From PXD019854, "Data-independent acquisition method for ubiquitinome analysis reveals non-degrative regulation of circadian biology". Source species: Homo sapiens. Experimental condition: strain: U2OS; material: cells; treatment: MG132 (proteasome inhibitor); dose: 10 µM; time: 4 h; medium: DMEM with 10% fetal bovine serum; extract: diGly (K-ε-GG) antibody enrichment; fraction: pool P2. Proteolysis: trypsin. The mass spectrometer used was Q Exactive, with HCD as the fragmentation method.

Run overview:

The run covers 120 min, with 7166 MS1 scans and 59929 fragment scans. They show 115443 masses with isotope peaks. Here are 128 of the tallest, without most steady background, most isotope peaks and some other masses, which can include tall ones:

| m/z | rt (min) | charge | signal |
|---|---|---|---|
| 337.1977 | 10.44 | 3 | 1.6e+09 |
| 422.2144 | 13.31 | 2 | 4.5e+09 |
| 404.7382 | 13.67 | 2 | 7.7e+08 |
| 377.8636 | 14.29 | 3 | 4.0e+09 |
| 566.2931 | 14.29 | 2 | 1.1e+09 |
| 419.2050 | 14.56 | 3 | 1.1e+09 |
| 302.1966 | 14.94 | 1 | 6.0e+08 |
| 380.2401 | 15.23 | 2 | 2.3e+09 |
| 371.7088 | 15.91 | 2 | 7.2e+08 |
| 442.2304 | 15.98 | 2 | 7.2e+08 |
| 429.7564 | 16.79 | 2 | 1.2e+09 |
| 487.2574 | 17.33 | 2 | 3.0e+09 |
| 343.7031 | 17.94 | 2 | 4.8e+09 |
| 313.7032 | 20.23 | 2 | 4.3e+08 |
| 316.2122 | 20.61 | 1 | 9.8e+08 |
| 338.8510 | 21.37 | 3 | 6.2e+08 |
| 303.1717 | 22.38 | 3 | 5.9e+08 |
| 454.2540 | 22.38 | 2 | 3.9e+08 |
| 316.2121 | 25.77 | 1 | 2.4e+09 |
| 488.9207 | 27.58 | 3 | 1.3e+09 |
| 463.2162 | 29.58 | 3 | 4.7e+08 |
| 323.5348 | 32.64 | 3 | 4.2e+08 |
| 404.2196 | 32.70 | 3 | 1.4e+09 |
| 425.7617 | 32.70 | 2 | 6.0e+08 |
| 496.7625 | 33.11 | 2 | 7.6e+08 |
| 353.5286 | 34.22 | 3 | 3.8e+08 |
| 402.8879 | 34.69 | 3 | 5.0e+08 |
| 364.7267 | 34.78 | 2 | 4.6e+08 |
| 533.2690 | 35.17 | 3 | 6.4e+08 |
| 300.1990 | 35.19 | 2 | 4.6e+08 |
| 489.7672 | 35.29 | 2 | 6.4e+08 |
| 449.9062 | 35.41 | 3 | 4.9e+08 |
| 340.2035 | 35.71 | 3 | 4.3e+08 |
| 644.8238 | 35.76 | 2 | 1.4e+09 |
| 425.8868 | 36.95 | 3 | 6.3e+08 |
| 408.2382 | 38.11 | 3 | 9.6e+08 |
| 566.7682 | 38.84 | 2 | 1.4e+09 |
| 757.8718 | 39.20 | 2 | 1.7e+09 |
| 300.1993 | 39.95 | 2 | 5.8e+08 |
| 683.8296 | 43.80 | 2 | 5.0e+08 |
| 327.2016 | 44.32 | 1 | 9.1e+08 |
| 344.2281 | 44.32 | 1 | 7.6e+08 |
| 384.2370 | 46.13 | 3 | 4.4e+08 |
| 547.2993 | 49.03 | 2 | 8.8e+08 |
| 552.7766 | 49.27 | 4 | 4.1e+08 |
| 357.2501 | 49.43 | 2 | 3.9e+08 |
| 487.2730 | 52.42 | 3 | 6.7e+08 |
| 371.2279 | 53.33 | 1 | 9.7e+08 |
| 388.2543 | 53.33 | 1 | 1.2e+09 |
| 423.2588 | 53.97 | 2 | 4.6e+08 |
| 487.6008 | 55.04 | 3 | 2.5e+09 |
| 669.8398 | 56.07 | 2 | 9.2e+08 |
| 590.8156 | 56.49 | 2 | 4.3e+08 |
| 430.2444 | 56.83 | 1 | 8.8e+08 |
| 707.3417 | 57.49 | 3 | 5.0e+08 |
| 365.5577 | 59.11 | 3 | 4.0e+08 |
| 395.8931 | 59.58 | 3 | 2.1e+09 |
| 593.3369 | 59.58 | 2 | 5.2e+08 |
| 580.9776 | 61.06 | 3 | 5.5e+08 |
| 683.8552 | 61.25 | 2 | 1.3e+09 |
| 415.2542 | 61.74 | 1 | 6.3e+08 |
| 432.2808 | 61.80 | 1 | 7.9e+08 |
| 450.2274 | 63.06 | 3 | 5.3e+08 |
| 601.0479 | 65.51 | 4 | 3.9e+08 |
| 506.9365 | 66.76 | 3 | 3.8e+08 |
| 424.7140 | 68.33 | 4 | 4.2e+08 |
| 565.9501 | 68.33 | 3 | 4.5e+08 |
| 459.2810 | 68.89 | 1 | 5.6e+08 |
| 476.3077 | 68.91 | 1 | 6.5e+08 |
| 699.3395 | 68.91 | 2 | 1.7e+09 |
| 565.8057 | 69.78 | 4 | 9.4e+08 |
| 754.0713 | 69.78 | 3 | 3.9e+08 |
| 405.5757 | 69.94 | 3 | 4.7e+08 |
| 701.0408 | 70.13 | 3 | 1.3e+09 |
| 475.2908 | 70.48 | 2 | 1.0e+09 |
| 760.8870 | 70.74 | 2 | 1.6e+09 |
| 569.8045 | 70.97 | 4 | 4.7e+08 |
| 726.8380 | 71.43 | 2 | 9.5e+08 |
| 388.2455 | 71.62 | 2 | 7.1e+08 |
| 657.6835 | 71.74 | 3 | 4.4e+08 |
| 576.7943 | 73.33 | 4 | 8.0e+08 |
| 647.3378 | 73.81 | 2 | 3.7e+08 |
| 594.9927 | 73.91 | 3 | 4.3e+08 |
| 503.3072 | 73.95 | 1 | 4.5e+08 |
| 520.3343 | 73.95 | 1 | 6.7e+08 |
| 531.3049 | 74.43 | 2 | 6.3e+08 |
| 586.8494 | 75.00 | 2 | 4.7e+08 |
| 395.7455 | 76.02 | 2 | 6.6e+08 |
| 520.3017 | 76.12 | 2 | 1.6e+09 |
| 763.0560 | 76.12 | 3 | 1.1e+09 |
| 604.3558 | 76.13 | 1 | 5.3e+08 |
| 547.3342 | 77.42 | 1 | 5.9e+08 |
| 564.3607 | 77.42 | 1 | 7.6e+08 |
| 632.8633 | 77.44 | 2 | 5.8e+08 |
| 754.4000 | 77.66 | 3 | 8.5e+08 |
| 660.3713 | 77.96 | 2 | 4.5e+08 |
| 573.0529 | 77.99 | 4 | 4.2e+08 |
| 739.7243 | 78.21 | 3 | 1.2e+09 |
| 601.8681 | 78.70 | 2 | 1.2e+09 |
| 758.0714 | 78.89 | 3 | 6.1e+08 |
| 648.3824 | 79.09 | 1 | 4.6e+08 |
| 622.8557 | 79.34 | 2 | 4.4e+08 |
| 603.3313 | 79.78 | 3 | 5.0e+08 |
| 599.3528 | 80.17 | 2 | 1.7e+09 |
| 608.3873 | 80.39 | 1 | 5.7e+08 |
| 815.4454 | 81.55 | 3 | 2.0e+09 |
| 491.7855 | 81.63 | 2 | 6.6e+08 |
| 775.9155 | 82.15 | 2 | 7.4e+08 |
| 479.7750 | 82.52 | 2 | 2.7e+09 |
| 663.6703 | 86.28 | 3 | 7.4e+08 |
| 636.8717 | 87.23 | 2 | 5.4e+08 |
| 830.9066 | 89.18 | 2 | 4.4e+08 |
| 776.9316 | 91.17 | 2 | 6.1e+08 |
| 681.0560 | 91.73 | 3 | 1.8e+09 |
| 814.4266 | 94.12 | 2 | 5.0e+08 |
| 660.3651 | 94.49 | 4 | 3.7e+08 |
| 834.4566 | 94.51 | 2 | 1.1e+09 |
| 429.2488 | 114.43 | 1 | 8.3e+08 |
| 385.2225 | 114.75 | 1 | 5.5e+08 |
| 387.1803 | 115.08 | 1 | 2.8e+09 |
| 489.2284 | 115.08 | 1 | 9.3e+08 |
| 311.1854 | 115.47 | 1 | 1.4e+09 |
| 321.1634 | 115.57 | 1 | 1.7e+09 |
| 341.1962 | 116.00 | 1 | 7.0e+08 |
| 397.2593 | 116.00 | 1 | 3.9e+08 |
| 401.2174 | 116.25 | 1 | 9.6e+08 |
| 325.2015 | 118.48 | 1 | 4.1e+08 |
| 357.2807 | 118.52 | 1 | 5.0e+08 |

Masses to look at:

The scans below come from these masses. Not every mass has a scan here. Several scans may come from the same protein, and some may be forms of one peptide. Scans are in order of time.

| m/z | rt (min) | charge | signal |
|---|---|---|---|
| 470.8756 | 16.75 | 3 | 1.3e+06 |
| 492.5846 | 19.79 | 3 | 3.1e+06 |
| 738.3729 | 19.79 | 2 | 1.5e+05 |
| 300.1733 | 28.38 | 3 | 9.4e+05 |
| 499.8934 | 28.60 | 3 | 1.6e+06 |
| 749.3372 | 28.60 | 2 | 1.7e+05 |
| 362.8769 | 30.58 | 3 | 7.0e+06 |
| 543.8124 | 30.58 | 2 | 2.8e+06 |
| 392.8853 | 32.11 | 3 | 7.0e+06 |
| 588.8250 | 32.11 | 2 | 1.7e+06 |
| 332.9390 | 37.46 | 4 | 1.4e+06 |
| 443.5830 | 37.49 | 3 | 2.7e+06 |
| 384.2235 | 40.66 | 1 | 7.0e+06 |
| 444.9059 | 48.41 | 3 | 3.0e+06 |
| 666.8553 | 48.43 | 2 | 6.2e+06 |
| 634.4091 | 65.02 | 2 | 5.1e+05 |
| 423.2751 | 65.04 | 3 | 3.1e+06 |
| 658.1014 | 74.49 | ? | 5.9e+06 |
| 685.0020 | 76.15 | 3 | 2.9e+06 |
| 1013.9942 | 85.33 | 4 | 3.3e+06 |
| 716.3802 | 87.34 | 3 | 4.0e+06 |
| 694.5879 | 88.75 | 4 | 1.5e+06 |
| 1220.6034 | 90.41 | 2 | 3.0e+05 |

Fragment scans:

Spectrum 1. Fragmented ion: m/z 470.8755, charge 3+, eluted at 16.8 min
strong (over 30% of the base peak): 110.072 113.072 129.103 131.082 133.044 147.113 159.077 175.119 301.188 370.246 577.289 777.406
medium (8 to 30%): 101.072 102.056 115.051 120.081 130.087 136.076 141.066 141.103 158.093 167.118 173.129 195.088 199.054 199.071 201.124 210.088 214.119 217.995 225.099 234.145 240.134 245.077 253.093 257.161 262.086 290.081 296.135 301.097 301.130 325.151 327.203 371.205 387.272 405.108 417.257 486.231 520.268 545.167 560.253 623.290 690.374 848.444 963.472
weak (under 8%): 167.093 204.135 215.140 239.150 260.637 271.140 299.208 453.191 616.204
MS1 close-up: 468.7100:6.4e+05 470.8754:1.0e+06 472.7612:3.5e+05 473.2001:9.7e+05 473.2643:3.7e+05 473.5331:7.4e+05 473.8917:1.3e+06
Top candidate: GTC[+57.0215]EDASLC[+57.0215]K[+114.0429]R (prob. 99%)
From: Leucine carboxyl methyltransferase 1 (LCMT1, Q9UIC8)
Fragment matches:
175.119: y1
417.257: y2
577.289: y3
690.374: y4
777.406: y5
848.444: y6
963.472: y7
159.077: b2
158.093: y1-NH3
141.066: b2-H2O
301.097: b3-H2O
545.167: b5-H2O
616.204: b6-H2O
131.082: a2
405.108: int C[+57.0215]ED
102.056: immonium E
133.044: immonium C(cam)

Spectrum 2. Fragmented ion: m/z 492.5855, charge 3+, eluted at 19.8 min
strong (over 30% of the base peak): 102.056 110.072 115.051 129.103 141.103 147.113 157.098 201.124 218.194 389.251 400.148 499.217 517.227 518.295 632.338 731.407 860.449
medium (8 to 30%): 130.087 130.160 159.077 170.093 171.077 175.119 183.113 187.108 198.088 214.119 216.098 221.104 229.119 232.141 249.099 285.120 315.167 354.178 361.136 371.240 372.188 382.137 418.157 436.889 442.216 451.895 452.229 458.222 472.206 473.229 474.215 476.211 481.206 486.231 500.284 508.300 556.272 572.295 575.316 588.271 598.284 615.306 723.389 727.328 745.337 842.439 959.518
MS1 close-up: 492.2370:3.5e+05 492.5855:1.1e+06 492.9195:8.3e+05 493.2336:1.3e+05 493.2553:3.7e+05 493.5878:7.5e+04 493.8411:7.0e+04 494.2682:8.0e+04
Top candidate: VGGTSDVEVNEK[+114.0429]K (prob. 99%)
From: 60 kDa heat shock protein, mitochondrial (HSPD1, P10809)
Fragment matches:
147.113: y1
389.251: y2
518.295: y3
632.338: y4
731.407: y5
860.449: y6
959.518: y7
157.098: b2
214.119: b3
315.167: b4
517.227: b6
745.337: b8
130.087: y1-NH3
371.240: y2-H2O
500.284: y3-H2O
615.306: y4-NH3
842.439: y6-H2O
499.217: b6-H2O
598.284: b7-H2O
727.328: b8-H2O
129.103: a2
115.051: int GG
159.077: int GT
198.088: int GGT-H2O
201.124: int VE-CO
216.098: int GGT
229.119: int VE
354.178: int EK[+114.0429]-H2O
361.136: int GTSD
372.188: int EK[+114.0429]
472.206: int EVNE
486.231: int NEK[+114.0429]
102.056: immonium E

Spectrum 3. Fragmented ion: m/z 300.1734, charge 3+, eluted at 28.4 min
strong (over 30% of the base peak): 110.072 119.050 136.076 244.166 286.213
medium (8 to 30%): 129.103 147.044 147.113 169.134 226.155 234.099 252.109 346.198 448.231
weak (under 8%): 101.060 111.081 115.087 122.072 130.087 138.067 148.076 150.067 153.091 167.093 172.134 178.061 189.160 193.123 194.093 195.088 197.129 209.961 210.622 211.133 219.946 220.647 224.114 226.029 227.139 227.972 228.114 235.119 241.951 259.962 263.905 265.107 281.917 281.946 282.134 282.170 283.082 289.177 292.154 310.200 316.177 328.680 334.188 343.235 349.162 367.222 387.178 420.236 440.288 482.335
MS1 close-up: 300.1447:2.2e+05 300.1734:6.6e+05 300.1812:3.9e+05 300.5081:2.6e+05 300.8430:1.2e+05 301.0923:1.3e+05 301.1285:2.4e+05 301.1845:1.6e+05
Top candidate: unidentified

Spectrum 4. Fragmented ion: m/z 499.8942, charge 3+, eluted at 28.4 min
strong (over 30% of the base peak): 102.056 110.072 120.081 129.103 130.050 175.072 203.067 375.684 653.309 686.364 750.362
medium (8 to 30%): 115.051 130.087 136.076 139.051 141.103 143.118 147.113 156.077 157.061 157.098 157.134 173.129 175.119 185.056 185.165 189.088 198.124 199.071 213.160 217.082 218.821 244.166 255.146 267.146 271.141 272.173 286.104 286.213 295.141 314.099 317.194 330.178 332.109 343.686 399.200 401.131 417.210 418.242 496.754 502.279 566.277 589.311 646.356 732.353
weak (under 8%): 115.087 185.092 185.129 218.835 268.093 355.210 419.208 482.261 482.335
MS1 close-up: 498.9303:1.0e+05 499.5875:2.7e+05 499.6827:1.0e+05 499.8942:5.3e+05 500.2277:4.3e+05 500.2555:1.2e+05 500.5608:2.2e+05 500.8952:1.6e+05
Top candidate: DSESSK[+114.0429]PSFM[+15.9949]PR (prob. 99%)
From: E3 ubiquitin-protein ligase HECTD3 (HECTD3, Q5T447)
Fragment matches:
175.119: y1
272.173: y2
419.208: y3
566.277: y4
653.309: y5
750.362: y6
375.684: y6++
496.754: y7++
203.067: b2
332.109: b3
255.146: y2-NH3
355.210: y3-CH4SO
502.279: y4-CH4SO
589.311: y5-CH4SO
686.364: y6-CH4SO
732.353: y6-H2O
343.686: y6-CH4SO++
185.056: b2-H2O
314.099: b3-H2O
401.131: b4-H2O
175.072: a2
399.200: int SSK[+114.0429]-H2O
417.210: int SSK[+114.0429]
102.056: immonium E
120.081: immonium F

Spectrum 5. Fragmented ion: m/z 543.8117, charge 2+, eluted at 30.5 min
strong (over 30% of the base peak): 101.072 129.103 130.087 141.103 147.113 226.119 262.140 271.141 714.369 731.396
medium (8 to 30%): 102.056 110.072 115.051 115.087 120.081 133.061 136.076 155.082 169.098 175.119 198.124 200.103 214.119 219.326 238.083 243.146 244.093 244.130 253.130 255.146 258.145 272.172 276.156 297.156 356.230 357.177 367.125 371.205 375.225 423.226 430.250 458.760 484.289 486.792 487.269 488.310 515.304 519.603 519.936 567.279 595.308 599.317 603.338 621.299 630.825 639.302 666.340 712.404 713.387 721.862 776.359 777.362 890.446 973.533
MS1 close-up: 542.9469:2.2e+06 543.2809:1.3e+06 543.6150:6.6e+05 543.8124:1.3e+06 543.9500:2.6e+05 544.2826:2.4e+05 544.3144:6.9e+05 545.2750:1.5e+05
Top candidate: LK[+114.0429]QDLLDK (prob. 99%)
From: Protein strawberry notch homolog 2 (SBNO2, Q9Y2G9)
Fragment matches:
147.113: y1
262.140: y2
375.225: y3
488.310: y4
603.338: y5
731.396: y6
973.533: y7
487.269: y7++
356.230: b2
484.289: b3
599.317: b4
712.404: b5
129.103: y1-H2O
130.087: y1-NH3
244.130: y2-H2O
713.387: y6-H2O
714.369: y6-NH3
357.177: int QDL
101.072: immonium Q

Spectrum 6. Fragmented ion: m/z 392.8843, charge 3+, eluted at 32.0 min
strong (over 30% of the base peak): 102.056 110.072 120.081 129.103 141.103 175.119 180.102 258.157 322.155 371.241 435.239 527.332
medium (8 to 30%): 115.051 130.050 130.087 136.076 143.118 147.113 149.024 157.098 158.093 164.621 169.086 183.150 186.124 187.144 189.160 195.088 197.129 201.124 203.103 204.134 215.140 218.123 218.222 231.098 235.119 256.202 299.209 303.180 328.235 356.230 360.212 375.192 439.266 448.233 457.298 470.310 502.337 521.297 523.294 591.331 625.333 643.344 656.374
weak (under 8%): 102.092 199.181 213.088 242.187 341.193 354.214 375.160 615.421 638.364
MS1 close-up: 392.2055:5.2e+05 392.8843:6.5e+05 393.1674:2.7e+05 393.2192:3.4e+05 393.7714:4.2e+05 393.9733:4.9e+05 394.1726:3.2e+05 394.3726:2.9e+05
Top candidate: K[+114.0429]LTEGVLM[+15.9949]R (prob. 99%)
From: E3 ubiquitin-protein ligase RNF31 (RNF31, Q96EP0)
Fragment matches:
175.119: y1
322.155: y2
435.239: y3
218.123: y3++
591.331: y5
356.230: b2
643.344: b5
158.093: y1-NH3
258.157: y2-CH4SO
371.241: y3-CH4SO
186.124: y3-CH4SO++
470.310: y4-CH4SO
527.332: y5-CH4SO
656.374: y6-CH4SO
439.266: b3-H2O
625.333: b5-H2O
328.235: a2
102.056: immonium E

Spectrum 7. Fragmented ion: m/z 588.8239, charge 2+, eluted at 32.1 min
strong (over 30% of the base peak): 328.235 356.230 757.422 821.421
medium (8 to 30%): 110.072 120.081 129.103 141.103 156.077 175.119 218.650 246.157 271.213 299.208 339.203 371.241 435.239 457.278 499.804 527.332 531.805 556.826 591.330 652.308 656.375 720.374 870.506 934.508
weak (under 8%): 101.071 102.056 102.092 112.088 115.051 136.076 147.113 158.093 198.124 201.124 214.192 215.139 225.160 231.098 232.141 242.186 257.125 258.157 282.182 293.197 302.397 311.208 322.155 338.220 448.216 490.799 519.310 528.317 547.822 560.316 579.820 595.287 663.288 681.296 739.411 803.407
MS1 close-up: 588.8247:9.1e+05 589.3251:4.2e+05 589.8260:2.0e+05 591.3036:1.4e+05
Same neutral mass as scan 6, in a different charge state and at about the same time. Recurring here: scan 6's b2, y1, y2, y3 and y5.
Top candidate: K[+114.0429]LTEGVLM[+15.9949]R (prob. 99%)
From: E3 ubiquitin-protein ligase RNF31 (RNF31, Q96EP0)
Fragment matches:
175.119: y1
322.155: y2
435.239: y3
591.330: y5
720.374: y6
821.421: y7
934.508: y8
356.230: b2
457.278: b3
158.093: y1-NH3
258.157: y2-CH4SO
371.241: y3-CH4SO
527.332: y5-CH4SO
656.375: y6-CH4SO
757.422: y7-CH4SO
803.407: y7-H2O
870.506: y8-CH4SO
338.220: b2-H2O
339.203: b2-NH3
328.235: a2
556.826: prec-CH4SO++
579.820: prec-H2O++
102.056: immonium E
112.088: immonium R-NH3

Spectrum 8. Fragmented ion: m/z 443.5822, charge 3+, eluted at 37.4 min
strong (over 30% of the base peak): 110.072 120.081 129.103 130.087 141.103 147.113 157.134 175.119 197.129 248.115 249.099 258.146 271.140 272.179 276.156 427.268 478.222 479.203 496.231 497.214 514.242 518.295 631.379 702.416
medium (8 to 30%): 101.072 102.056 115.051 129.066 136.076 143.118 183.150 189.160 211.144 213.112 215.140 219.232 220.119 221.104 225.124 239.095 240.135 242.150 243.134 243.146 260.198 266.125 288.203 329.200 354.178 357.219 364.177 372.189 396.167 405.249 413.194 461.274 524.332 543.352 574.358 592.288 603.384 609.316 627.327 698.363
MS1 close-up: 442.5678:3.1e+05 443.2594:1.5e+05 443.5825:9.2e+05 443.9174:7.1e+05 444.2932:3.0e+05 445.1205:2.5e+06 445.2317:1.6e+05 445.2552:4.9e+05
Top candidate: QHFTIALK[+114.0429]EK (prob. 99%)
From: E3 ubiquitin-protein ligase RNF31 (RNF31, Q96EP0)
Fragment matches:
147.113: y1
276.156: y2
518.295: y3
631.379: y4
702.416: y5
266.125: b2
413.194: b3
514.242: b4
627.327: b5
698.363: b6
129.103: y1-H2O
130.087: y1-NH3
258.146: y2-H2O
248.115: b2-H2O
249.099: b2-NH3
396.167: b3-NH3
496.231: b4-H2O
497.214: b4-NH3
609.316: b5-H2O
101.072: a1
197.129: int TI-H2O
215.140: int TI
354.178: int K[+114.0429]E-H2O
372.189: int K[+114.0429]E
427.268: int ALK[+114.0429]
102.056: immonium E
110.072: immonium H
120.081: immonium F

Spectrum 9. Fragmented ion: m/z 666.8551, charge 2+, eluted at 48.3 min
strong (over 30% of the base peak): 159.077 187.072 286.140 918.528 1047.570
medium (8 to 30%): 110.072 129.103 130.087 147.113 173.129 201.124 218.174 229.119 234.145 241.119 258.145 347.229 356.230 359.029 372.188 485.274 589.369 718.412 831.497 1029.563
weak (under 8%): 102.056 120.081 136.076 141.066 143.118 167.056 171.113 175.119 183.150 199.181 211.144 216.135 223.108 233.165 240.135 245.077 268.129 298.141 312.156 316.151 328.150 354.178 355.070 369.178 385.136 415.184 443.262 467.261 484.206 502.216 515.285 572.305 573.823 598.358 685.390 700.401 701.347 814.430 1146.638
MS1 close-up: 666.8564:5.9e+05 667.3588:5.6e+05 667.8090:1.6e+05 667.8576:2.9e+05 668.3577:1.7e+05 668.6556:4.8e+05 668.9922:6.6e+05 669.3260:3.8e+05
Top candidate: DAVESIEK[+114.0429]ISK (prob. 99%)
From: ER degradation-enhancing alpha-mannosidase-like protein 2 (EDEM2, Q9BV94)
Fragment matches:
147.113: y1
234.145: y2
347.229: y3
589.369: y4
718.412: y5
831.497: y6
918.528: y7
1047.570: y8
1146.638: y9
573.823: y9++
187.072: b2
286.140: b3
415.184: b4
502.216: b5
129.103: y1-H2O
130.087: y1-NH3
216.135: y2-H2O
700.401: y5-H2O
1029.563: y8-H2O
515.285: y8-H2O++
268.129: b3-H2O
484.206: b5-H2O
159.077: a2
258.145: a3
143.118: int AV-CO
171.113: int AV
173.129: int SI-CO
201.124: int SI
229.119: int VE
298.141: int VES-H2O
316.151: int VES
354.178: int EK[+114.0429]-H2O
356.230: int K[+114.0429]I
372.188: int EK[+114.0429]
443.262: int K[+114.0429]IS
467.261: int IEK[+114.0429]-H2O
485.274: int IEK[+114.0429]
572.305: int SIEK[+114.0429]
598.358: int IEK[+114.0429]I
102.056: immonium E

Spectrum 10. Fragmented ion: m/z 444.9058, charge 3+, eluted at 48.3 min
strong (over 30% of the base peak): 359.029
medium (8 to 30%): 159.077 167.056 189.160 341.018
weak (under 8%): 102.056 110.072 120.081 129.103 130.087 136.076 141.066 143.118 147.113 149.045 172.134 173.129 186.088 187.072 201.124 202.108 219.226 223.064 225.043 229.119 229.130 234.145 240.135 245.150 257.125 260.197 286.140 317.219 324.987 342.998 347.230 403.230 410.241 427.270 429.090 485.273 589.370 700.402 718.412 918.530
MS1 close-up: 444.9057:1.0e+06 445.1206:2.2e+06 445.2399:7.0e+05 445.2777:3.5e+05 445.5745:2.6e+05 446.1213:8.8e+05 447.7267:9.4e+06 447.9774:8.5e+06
Same neutral mass as scan 9, at another charge and at about the same time. Shared peaks include that scan's b2, b3, y1, y2, y3, y4, y5 and y7.
Top candidate: DAVESIEK[+114.0429]ISK (prob. 90%)
From: ER degradation-enhancing alpha-mannosidase-like protein 2 (EDEM2, Q9BV94)
Fragment matches:
147.113: y1
234.145: y2
347.230: y3
589.370: y4
718.412: y5
918.530: y7
187.072: b2
286.140: b3
129.103: y1-H2O
130.087: y1-NH3
700.402: y5-H2O
159.077: a2
102.056: immonium E

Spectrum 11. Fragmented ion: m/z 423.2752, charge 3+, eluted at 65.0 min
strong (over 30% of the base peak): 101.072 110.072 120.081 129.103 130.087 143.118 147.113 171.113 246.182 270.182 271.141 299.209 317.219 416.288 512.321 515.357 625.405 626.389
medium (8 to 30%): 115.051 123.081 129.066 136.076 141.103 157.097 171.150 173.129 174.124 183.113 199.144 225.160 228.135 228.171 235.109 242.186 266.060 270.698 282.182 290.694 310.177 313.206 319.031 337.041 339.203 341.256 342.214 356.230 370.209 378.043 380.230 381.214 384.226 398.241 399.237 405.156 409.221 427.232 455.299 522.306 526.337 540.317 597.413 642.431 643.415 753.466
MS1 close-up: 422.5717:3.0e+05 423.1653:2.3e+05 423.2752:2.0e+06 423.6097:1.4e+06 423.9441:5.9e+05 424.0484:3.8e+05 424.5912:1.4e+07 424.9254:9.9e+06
Top candidate: LK[+114.0429]VGLQVVAVK (prob. 99%)
From: 60 kDa heat shock protein, mitochondrial (HSPD1, P10809)
Fragment matches:
147.113: y1
246.182: y2
317.219: y3
416.288: y4
515.357: y5
643.415: y6
356.230: b2
455.299: b3
512.321: b4
625.405: b5
313.206: b5++
753.466: b6
129.103: y1-H2O
130.087: y1-NH3
228.171: y2-H2O
299.209: y3-H2O
626.389: y6-NH3
339.203: b2-NH3
597.413: a5
143.118: int GL-CO
157.097: int VG
171.113: int GL
171.150: int VV-CO
199.144: int VV
228.135: int QV
270.182: int VGL
342.214: int K[+114.0429]V
398.241: int VGLQ
399.237: int K[+114.0429]VG
101.072: immonium Q

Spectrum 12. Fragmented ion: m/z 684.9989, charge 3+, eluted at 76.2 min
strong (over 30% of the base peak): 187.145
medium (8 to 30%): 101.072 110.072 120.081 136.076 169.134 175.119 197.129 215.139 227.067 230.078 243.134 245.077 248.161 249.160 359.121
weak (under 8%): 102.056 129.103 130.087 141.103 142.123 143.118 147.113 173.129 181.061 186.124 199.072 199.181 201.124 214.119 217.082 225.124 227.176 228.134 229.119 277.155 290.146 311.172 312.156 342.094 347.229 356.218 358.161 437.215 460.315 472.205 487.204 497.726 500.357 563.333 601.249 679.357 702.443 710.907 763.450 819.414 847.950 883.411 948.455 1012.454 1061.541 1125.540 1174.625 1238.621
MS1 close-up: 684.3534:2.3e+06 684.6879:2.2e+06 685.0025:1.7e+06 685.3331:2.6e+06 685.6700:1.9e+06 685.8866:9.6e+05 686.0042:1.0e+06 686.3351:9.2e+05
Top candidate: TLNDELEIIEGM[+15.9949]K[+114.0429]FDR (prob. 90%)
From: 60 kDa heat shock protein, mitochondrial (HSPD1, P10809)
Fragment matches:
175.119: y1
290.146: y2
437.215: y3
679.357: y4
883.411: y6
1012.454: y7
1125.540: y8
1238.621: y9
215.139: b2
819.414: y6-CH4SO
948.455: y7-CH4SO
497.726: y7-H2O++
1061.541: y8-CH4SO
1174.625: y9-CH4SO
197.129: b2-H2O
311.172: b3-H2O
312.156: b3-NH3
187.145: a2
199.181: int II-CO
217.082: int DE-CO
225.124: int EL-H2O
227.067: int DE-H2O
227.176: int II
228.134: int LN
230.078: int ND
243.134: int EL
245.077: int DE
356.218: int LEI
358.161: int DEL
359.121: int NDE
472.205: int LNDE
487.204: int DELE
102.056: immonium E
120.081: immonium F

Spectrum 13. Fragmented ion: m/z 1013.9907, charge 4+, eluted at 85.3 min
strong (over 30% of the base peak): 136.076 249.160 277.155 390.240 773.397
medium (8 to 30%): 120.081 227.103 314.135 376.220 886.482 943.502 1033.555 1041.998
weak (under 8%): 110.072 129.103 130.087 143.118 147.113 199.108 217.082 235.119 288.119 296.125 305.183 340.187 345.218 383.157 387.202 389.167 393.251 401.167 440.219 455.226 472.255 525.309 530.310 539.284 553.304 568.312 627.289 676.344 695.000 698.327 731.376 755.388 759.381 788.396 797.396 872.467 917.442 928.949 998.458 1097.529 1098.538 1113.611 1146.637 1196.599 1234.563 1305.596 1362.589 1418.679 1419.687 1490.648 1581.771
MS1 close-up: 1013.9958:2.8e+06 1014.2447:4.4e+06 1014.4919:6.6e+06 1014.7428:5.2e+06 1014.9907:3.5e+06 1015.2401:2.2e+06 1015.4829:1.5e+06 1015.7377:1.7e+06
Top candidate: IYIYPDK[+114.0429]LGYETTDALPESSTC[+57.0215]SSTLFLPHYASAK (prob. 90%)
From: E3 ubiquitin-protein ligase HECTD3 (HECTD3, Q5T447)
Fragment matches:
147.113: y1
305.183: y3
376.220: y4
539.284: y5
676.344: y6
773.397: y7
387.202: y7++
886.482: y8
1033.555: y9
1146.637: y10
1581.771: y14
928.949: y17++
1041.998: y19++
695.000: y19+++
1098.538: y20++
277.155: b2
390.240: b3
553.304: b4
129.103: y1-H2O
130.087: y1-NH3
755.388: y7-H2O
249.160: a2
525.309: a4
199.108: int PE-CO
217.082: int TD
227.103: int PE
235.119: int PH
288.119: int TDA
296.125: int PES-H2O
314.135: int PES
340.187: int LPE
389.167: int TTDA
401.167: int PESS
440.219: int YIY
455.226: int PDK[+114.0429]
568.312: int PDK[+114.0429]L
627.289: int PHYASA
788.396: int PDK[+114.0429]LGY
110.072: immonium H
120.081: immonium F
136.076: immonium Y

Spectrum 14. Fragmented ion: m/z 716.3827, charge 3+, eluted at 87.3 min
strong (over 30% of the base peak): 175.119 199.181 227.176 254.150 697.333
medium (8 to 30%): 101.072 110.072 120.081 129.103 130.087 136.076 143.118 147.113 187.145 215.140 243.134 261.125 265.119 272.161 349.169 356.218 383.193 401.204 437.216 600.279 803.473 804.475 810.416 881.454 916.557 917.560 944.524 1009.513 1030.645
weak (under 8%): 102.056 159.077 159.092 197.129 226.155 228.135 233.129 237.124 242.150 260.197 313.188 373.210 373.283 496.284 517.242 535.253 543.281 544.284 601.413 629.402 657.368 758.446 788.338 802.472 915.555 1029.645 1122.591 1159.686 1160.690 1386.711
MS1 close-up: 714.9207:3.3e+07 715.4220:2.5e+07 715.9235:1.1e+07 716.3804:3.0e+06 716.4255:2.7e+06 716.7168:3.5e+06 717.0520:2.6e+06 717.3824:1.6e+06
Top candidate: LIEYK[+114.0429]TYLQALPYFDR (prob. 90%)
From: NADH dehydrogenase [ubiquinone] iron-sulfur protein 2, mitochondrial (NDUFS2, O75306)
Fragment matches:
175.119: y1
437.216: y3
600.279: y4
697.333: y5
349.169: y5++
810.416: y6
881.454: y7
1009.513: y8
1122.591: y9
1386.711: y11
227.176: b2
356.218: b3
199.181: a2
215.140: int IE-CO
233.129: int PY-CO
237.124: int TY-CO
242.150: int LQ
243.134: int IE
261.125: int PY
265.119: int TY
313.188: int LQA
517.242: int EYK[+114.0429]-H2O
535.253: int EYK[+114.0429]
101.072: immonium Q
102.056: immonium E
120.081: immonium F
136.076: immonium Y
Another precursor seems to contribute: GTIEILSDVQLIK (2+), giving y1 147.113, b2 159.077, y2 260.197, b3 272.161, y3 373.283, b4 401.204, y7 802.472, y8 915.555

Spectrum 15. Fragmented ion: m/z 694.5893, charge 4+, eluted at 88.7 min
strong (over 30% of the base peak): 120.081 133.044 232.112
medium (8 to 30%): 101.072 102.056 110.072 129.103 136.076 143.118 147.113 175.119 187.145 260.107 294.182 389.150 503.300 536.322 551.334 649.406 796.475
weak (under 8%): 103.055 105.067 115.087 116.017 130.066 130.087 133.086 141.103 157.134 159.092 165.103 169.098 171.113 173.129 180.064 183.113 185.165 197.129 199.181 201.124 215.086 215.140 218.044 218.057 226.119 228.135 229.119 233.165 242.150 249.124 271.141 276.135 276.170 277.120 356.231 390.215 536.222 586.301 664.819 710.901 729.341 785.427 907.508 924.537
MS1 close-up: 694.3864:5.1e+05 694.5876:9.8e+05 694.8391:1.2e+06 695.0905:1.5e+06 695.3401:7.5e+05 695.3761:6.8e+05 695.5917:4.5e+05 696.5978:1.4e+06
Top candidate: C[+57.0215]VEFLSVHNIEESC[+57.0215]FQFLK[+114.0429]FK (prob. 99%)
From: Transcription regulator protein BACH1 (BACH1, O14867)
Fragment matches:
147.113: y1
294.182: y2
536.322: y3
649.406: y4
796.475: y5
924.537: y6
260.107: b2
389.150: b3
536.222: b4
664.819: b11++
729.341: b12++
129.103: y1-H2O
130.087: y1-NH3
276.170: y2-H2O
907.508: y6-NH3
133.044: a1
232.112: a2
173.129: int LS-CO
183.113: int LS-H2O
201.124: int LS
228.135: int NI
229.119: int VE
249.124: int EF-CO
276.135: int FQ
277.120: int EF
356.231: int LK[+114.0429]
390.215: int K[+114.0429]F
503.300: int FLK[+114.0429]
101.072: immonium Q
102.056: immonium E
110.072: immonium H
120.081: immonium F

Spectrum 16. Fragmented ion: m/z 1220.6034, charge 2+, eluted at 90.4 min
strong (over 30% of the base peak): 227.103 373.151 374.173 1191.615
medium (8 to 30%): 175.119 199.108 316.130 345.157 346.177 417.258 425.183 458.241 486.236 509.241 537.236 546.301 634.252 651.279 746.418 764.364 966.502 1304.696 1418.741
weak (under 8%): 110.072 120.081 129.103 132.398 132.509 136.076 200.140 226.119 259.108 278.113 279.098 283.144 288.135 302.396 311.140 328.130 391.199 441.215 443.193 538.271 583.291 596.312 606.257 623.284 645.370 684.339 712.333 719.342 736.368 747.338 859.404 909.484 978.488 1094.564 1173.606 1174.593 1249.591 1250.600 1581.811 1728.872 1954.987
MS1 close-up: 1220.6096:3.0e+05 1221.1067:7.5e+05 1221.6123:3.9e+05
Top candidate: [-17.0265]-QFGGLPEFYNIPQGYTVEK[+114.0429]R (prob. 99%)
From: ER degradation-enhancing alpha-mannosidase-like protein 2 (EDEM2, Q9BV94)
Fragment matches:
175.119: y1
417.258: y2
546.301: y3
645.370: y4
746.418: y5
909.484: y6
966.502: y7
1094.564: y8
1191.615: y9
1304.696: y10
1418.741: y11
1581.811: y12
1728.872: y13
1954.987: y15
259.108: b2
316.130: b3
373.151: b4
486.236: b5
583.291: b6
712.333: b7
859.404: b8
1249.591: b11
1173.606: y9-H2O
1174.593: y9-NH3
288.135: a3
345.157: a4
458.241: a5
684.339: a7
199.108: int PE-CO
226.119: int PQ
227.103: int PE
278.113: int YN
283.144: int FY-CO
311.140: int FY
374.173: int PEF
391.199: int YNI
425.183: int FYN
537.236: int PEFY
538.271: int FYNI
651.279: int PEFYN
764.364: int PEFYNI
120.081: immonium F
136.076: immonium Y
1250.600: b11 M+1

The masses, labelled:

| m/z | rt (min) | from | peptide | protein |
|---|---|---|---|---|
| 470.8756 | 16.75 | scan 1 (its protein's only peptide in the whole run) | GTC[+57.0215]EDASLC[+57.0215]K[+114.0429]R | LCMT1 (rests on one peptide) |
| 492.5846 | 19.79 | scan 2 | VGGTSDVEVNEK[+114.0429]K | HSPD1 |
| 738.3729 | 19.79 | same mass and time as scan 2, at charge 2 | VGGTSDVEVNEK[+114.0429]K | HSPD1 |
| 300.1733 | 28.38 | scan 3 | unlabelled | - |
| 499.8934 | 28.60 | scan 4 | DSESSK[+114.0429]PSFM[+15.9949]PR | HECTD3 |
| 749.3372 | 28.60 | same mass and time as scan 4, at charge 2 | DSESSK[+114.0429]PSFM[+15.9949]PR | HECTD3 |
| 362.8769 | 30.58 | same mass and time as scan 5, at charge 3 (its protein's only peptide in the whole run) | LK[+114.0429]QDLLDK | SBNO2 (rests on one peptide) |
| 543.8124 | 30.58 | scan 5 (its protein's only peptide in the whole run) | LK[+114.0429]QDLLDK | SBNO2 (rests on one peptide) |
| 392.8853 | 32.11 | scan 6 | K[+114.0429]LTEGVLM[+15.9949]R | RNF31 |
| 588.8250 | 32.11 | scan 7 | K[+114.0429]LTEGVLM[+15.9949]R | RNF31 |
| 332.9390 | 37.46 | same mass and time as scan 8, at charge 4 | QHFTIALK[+114.0429]EK | RNF31 |
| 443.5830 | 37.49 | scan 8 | QHFTIALK[+114.0429]EK | RNF31 |
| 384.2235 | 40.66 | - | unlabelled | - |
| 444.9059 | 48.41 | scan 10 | DAVESIEK[+114.0429]ISK | EDEM2 |
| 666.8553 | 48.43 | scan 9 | DAVESIEK[+114.0429]ISK | EDEM2 |
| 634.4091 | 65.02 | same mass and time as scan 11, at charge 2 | LK[+114.0429]VGLQVVAVK | HSPD1 |
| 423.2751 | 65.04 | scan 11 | LK[+114.0429]VGLQVVAVK | HSPD1 |
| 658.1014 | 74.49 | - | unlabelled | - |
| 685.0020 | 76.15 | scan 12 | TLNDELEIIEGM[+15.9949]K[+114.0429]FDR | HSPD1 |
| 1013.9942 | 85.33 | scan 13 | IYIYPDK[+114.0429]LGYETTDALPESSTC[+57.0215]SSTLFLPHYASAK | HECTD3 |
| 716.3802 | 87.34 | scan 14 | LIEYK[+114.0429]TYLQALPYFDR | NDUFS2 |
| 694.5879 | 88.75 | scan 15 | C[+57.0215]VEFLSVHNIEESC[+57.0215]FQFLK[+114.0429]FK | BACH1 |
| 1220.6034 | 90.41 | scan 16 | [-17.0265]-QFGGLPEFYNIPQGYTVEK[+114.0429]R | EDEM2 |

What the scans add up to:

- Scans 2, 11 and 12: 3 peptides of 60 kDa heat shock protein, mitochondrial (HSPD1, P10809). These scans cover residues 206-221, 291-301 and 406-418 of its 573 residues.
- Scans 4 and 13: 2 peptides of E3 ubiquitin-protein ligase HECTD3 (HECTD3, Q5T447). These scans cover residues 462-473 and 802-836 of its 861 residues.
- Scans 6, 7 and 8: 2 peptides of E3 ubiquitin-protein ligase RNF31 (RNF31, Q96EP0). These scans cover residues 728-737 and 784-792 of its 1072 residues.
- Scans 9, 10 and 16: 2 peptides of ER degradation-enhancing alpha-mannosidase-like protein 2 (EDEM2, Q9BV94). These scans cover residues 345-364 and 395-405 of its 578 residues.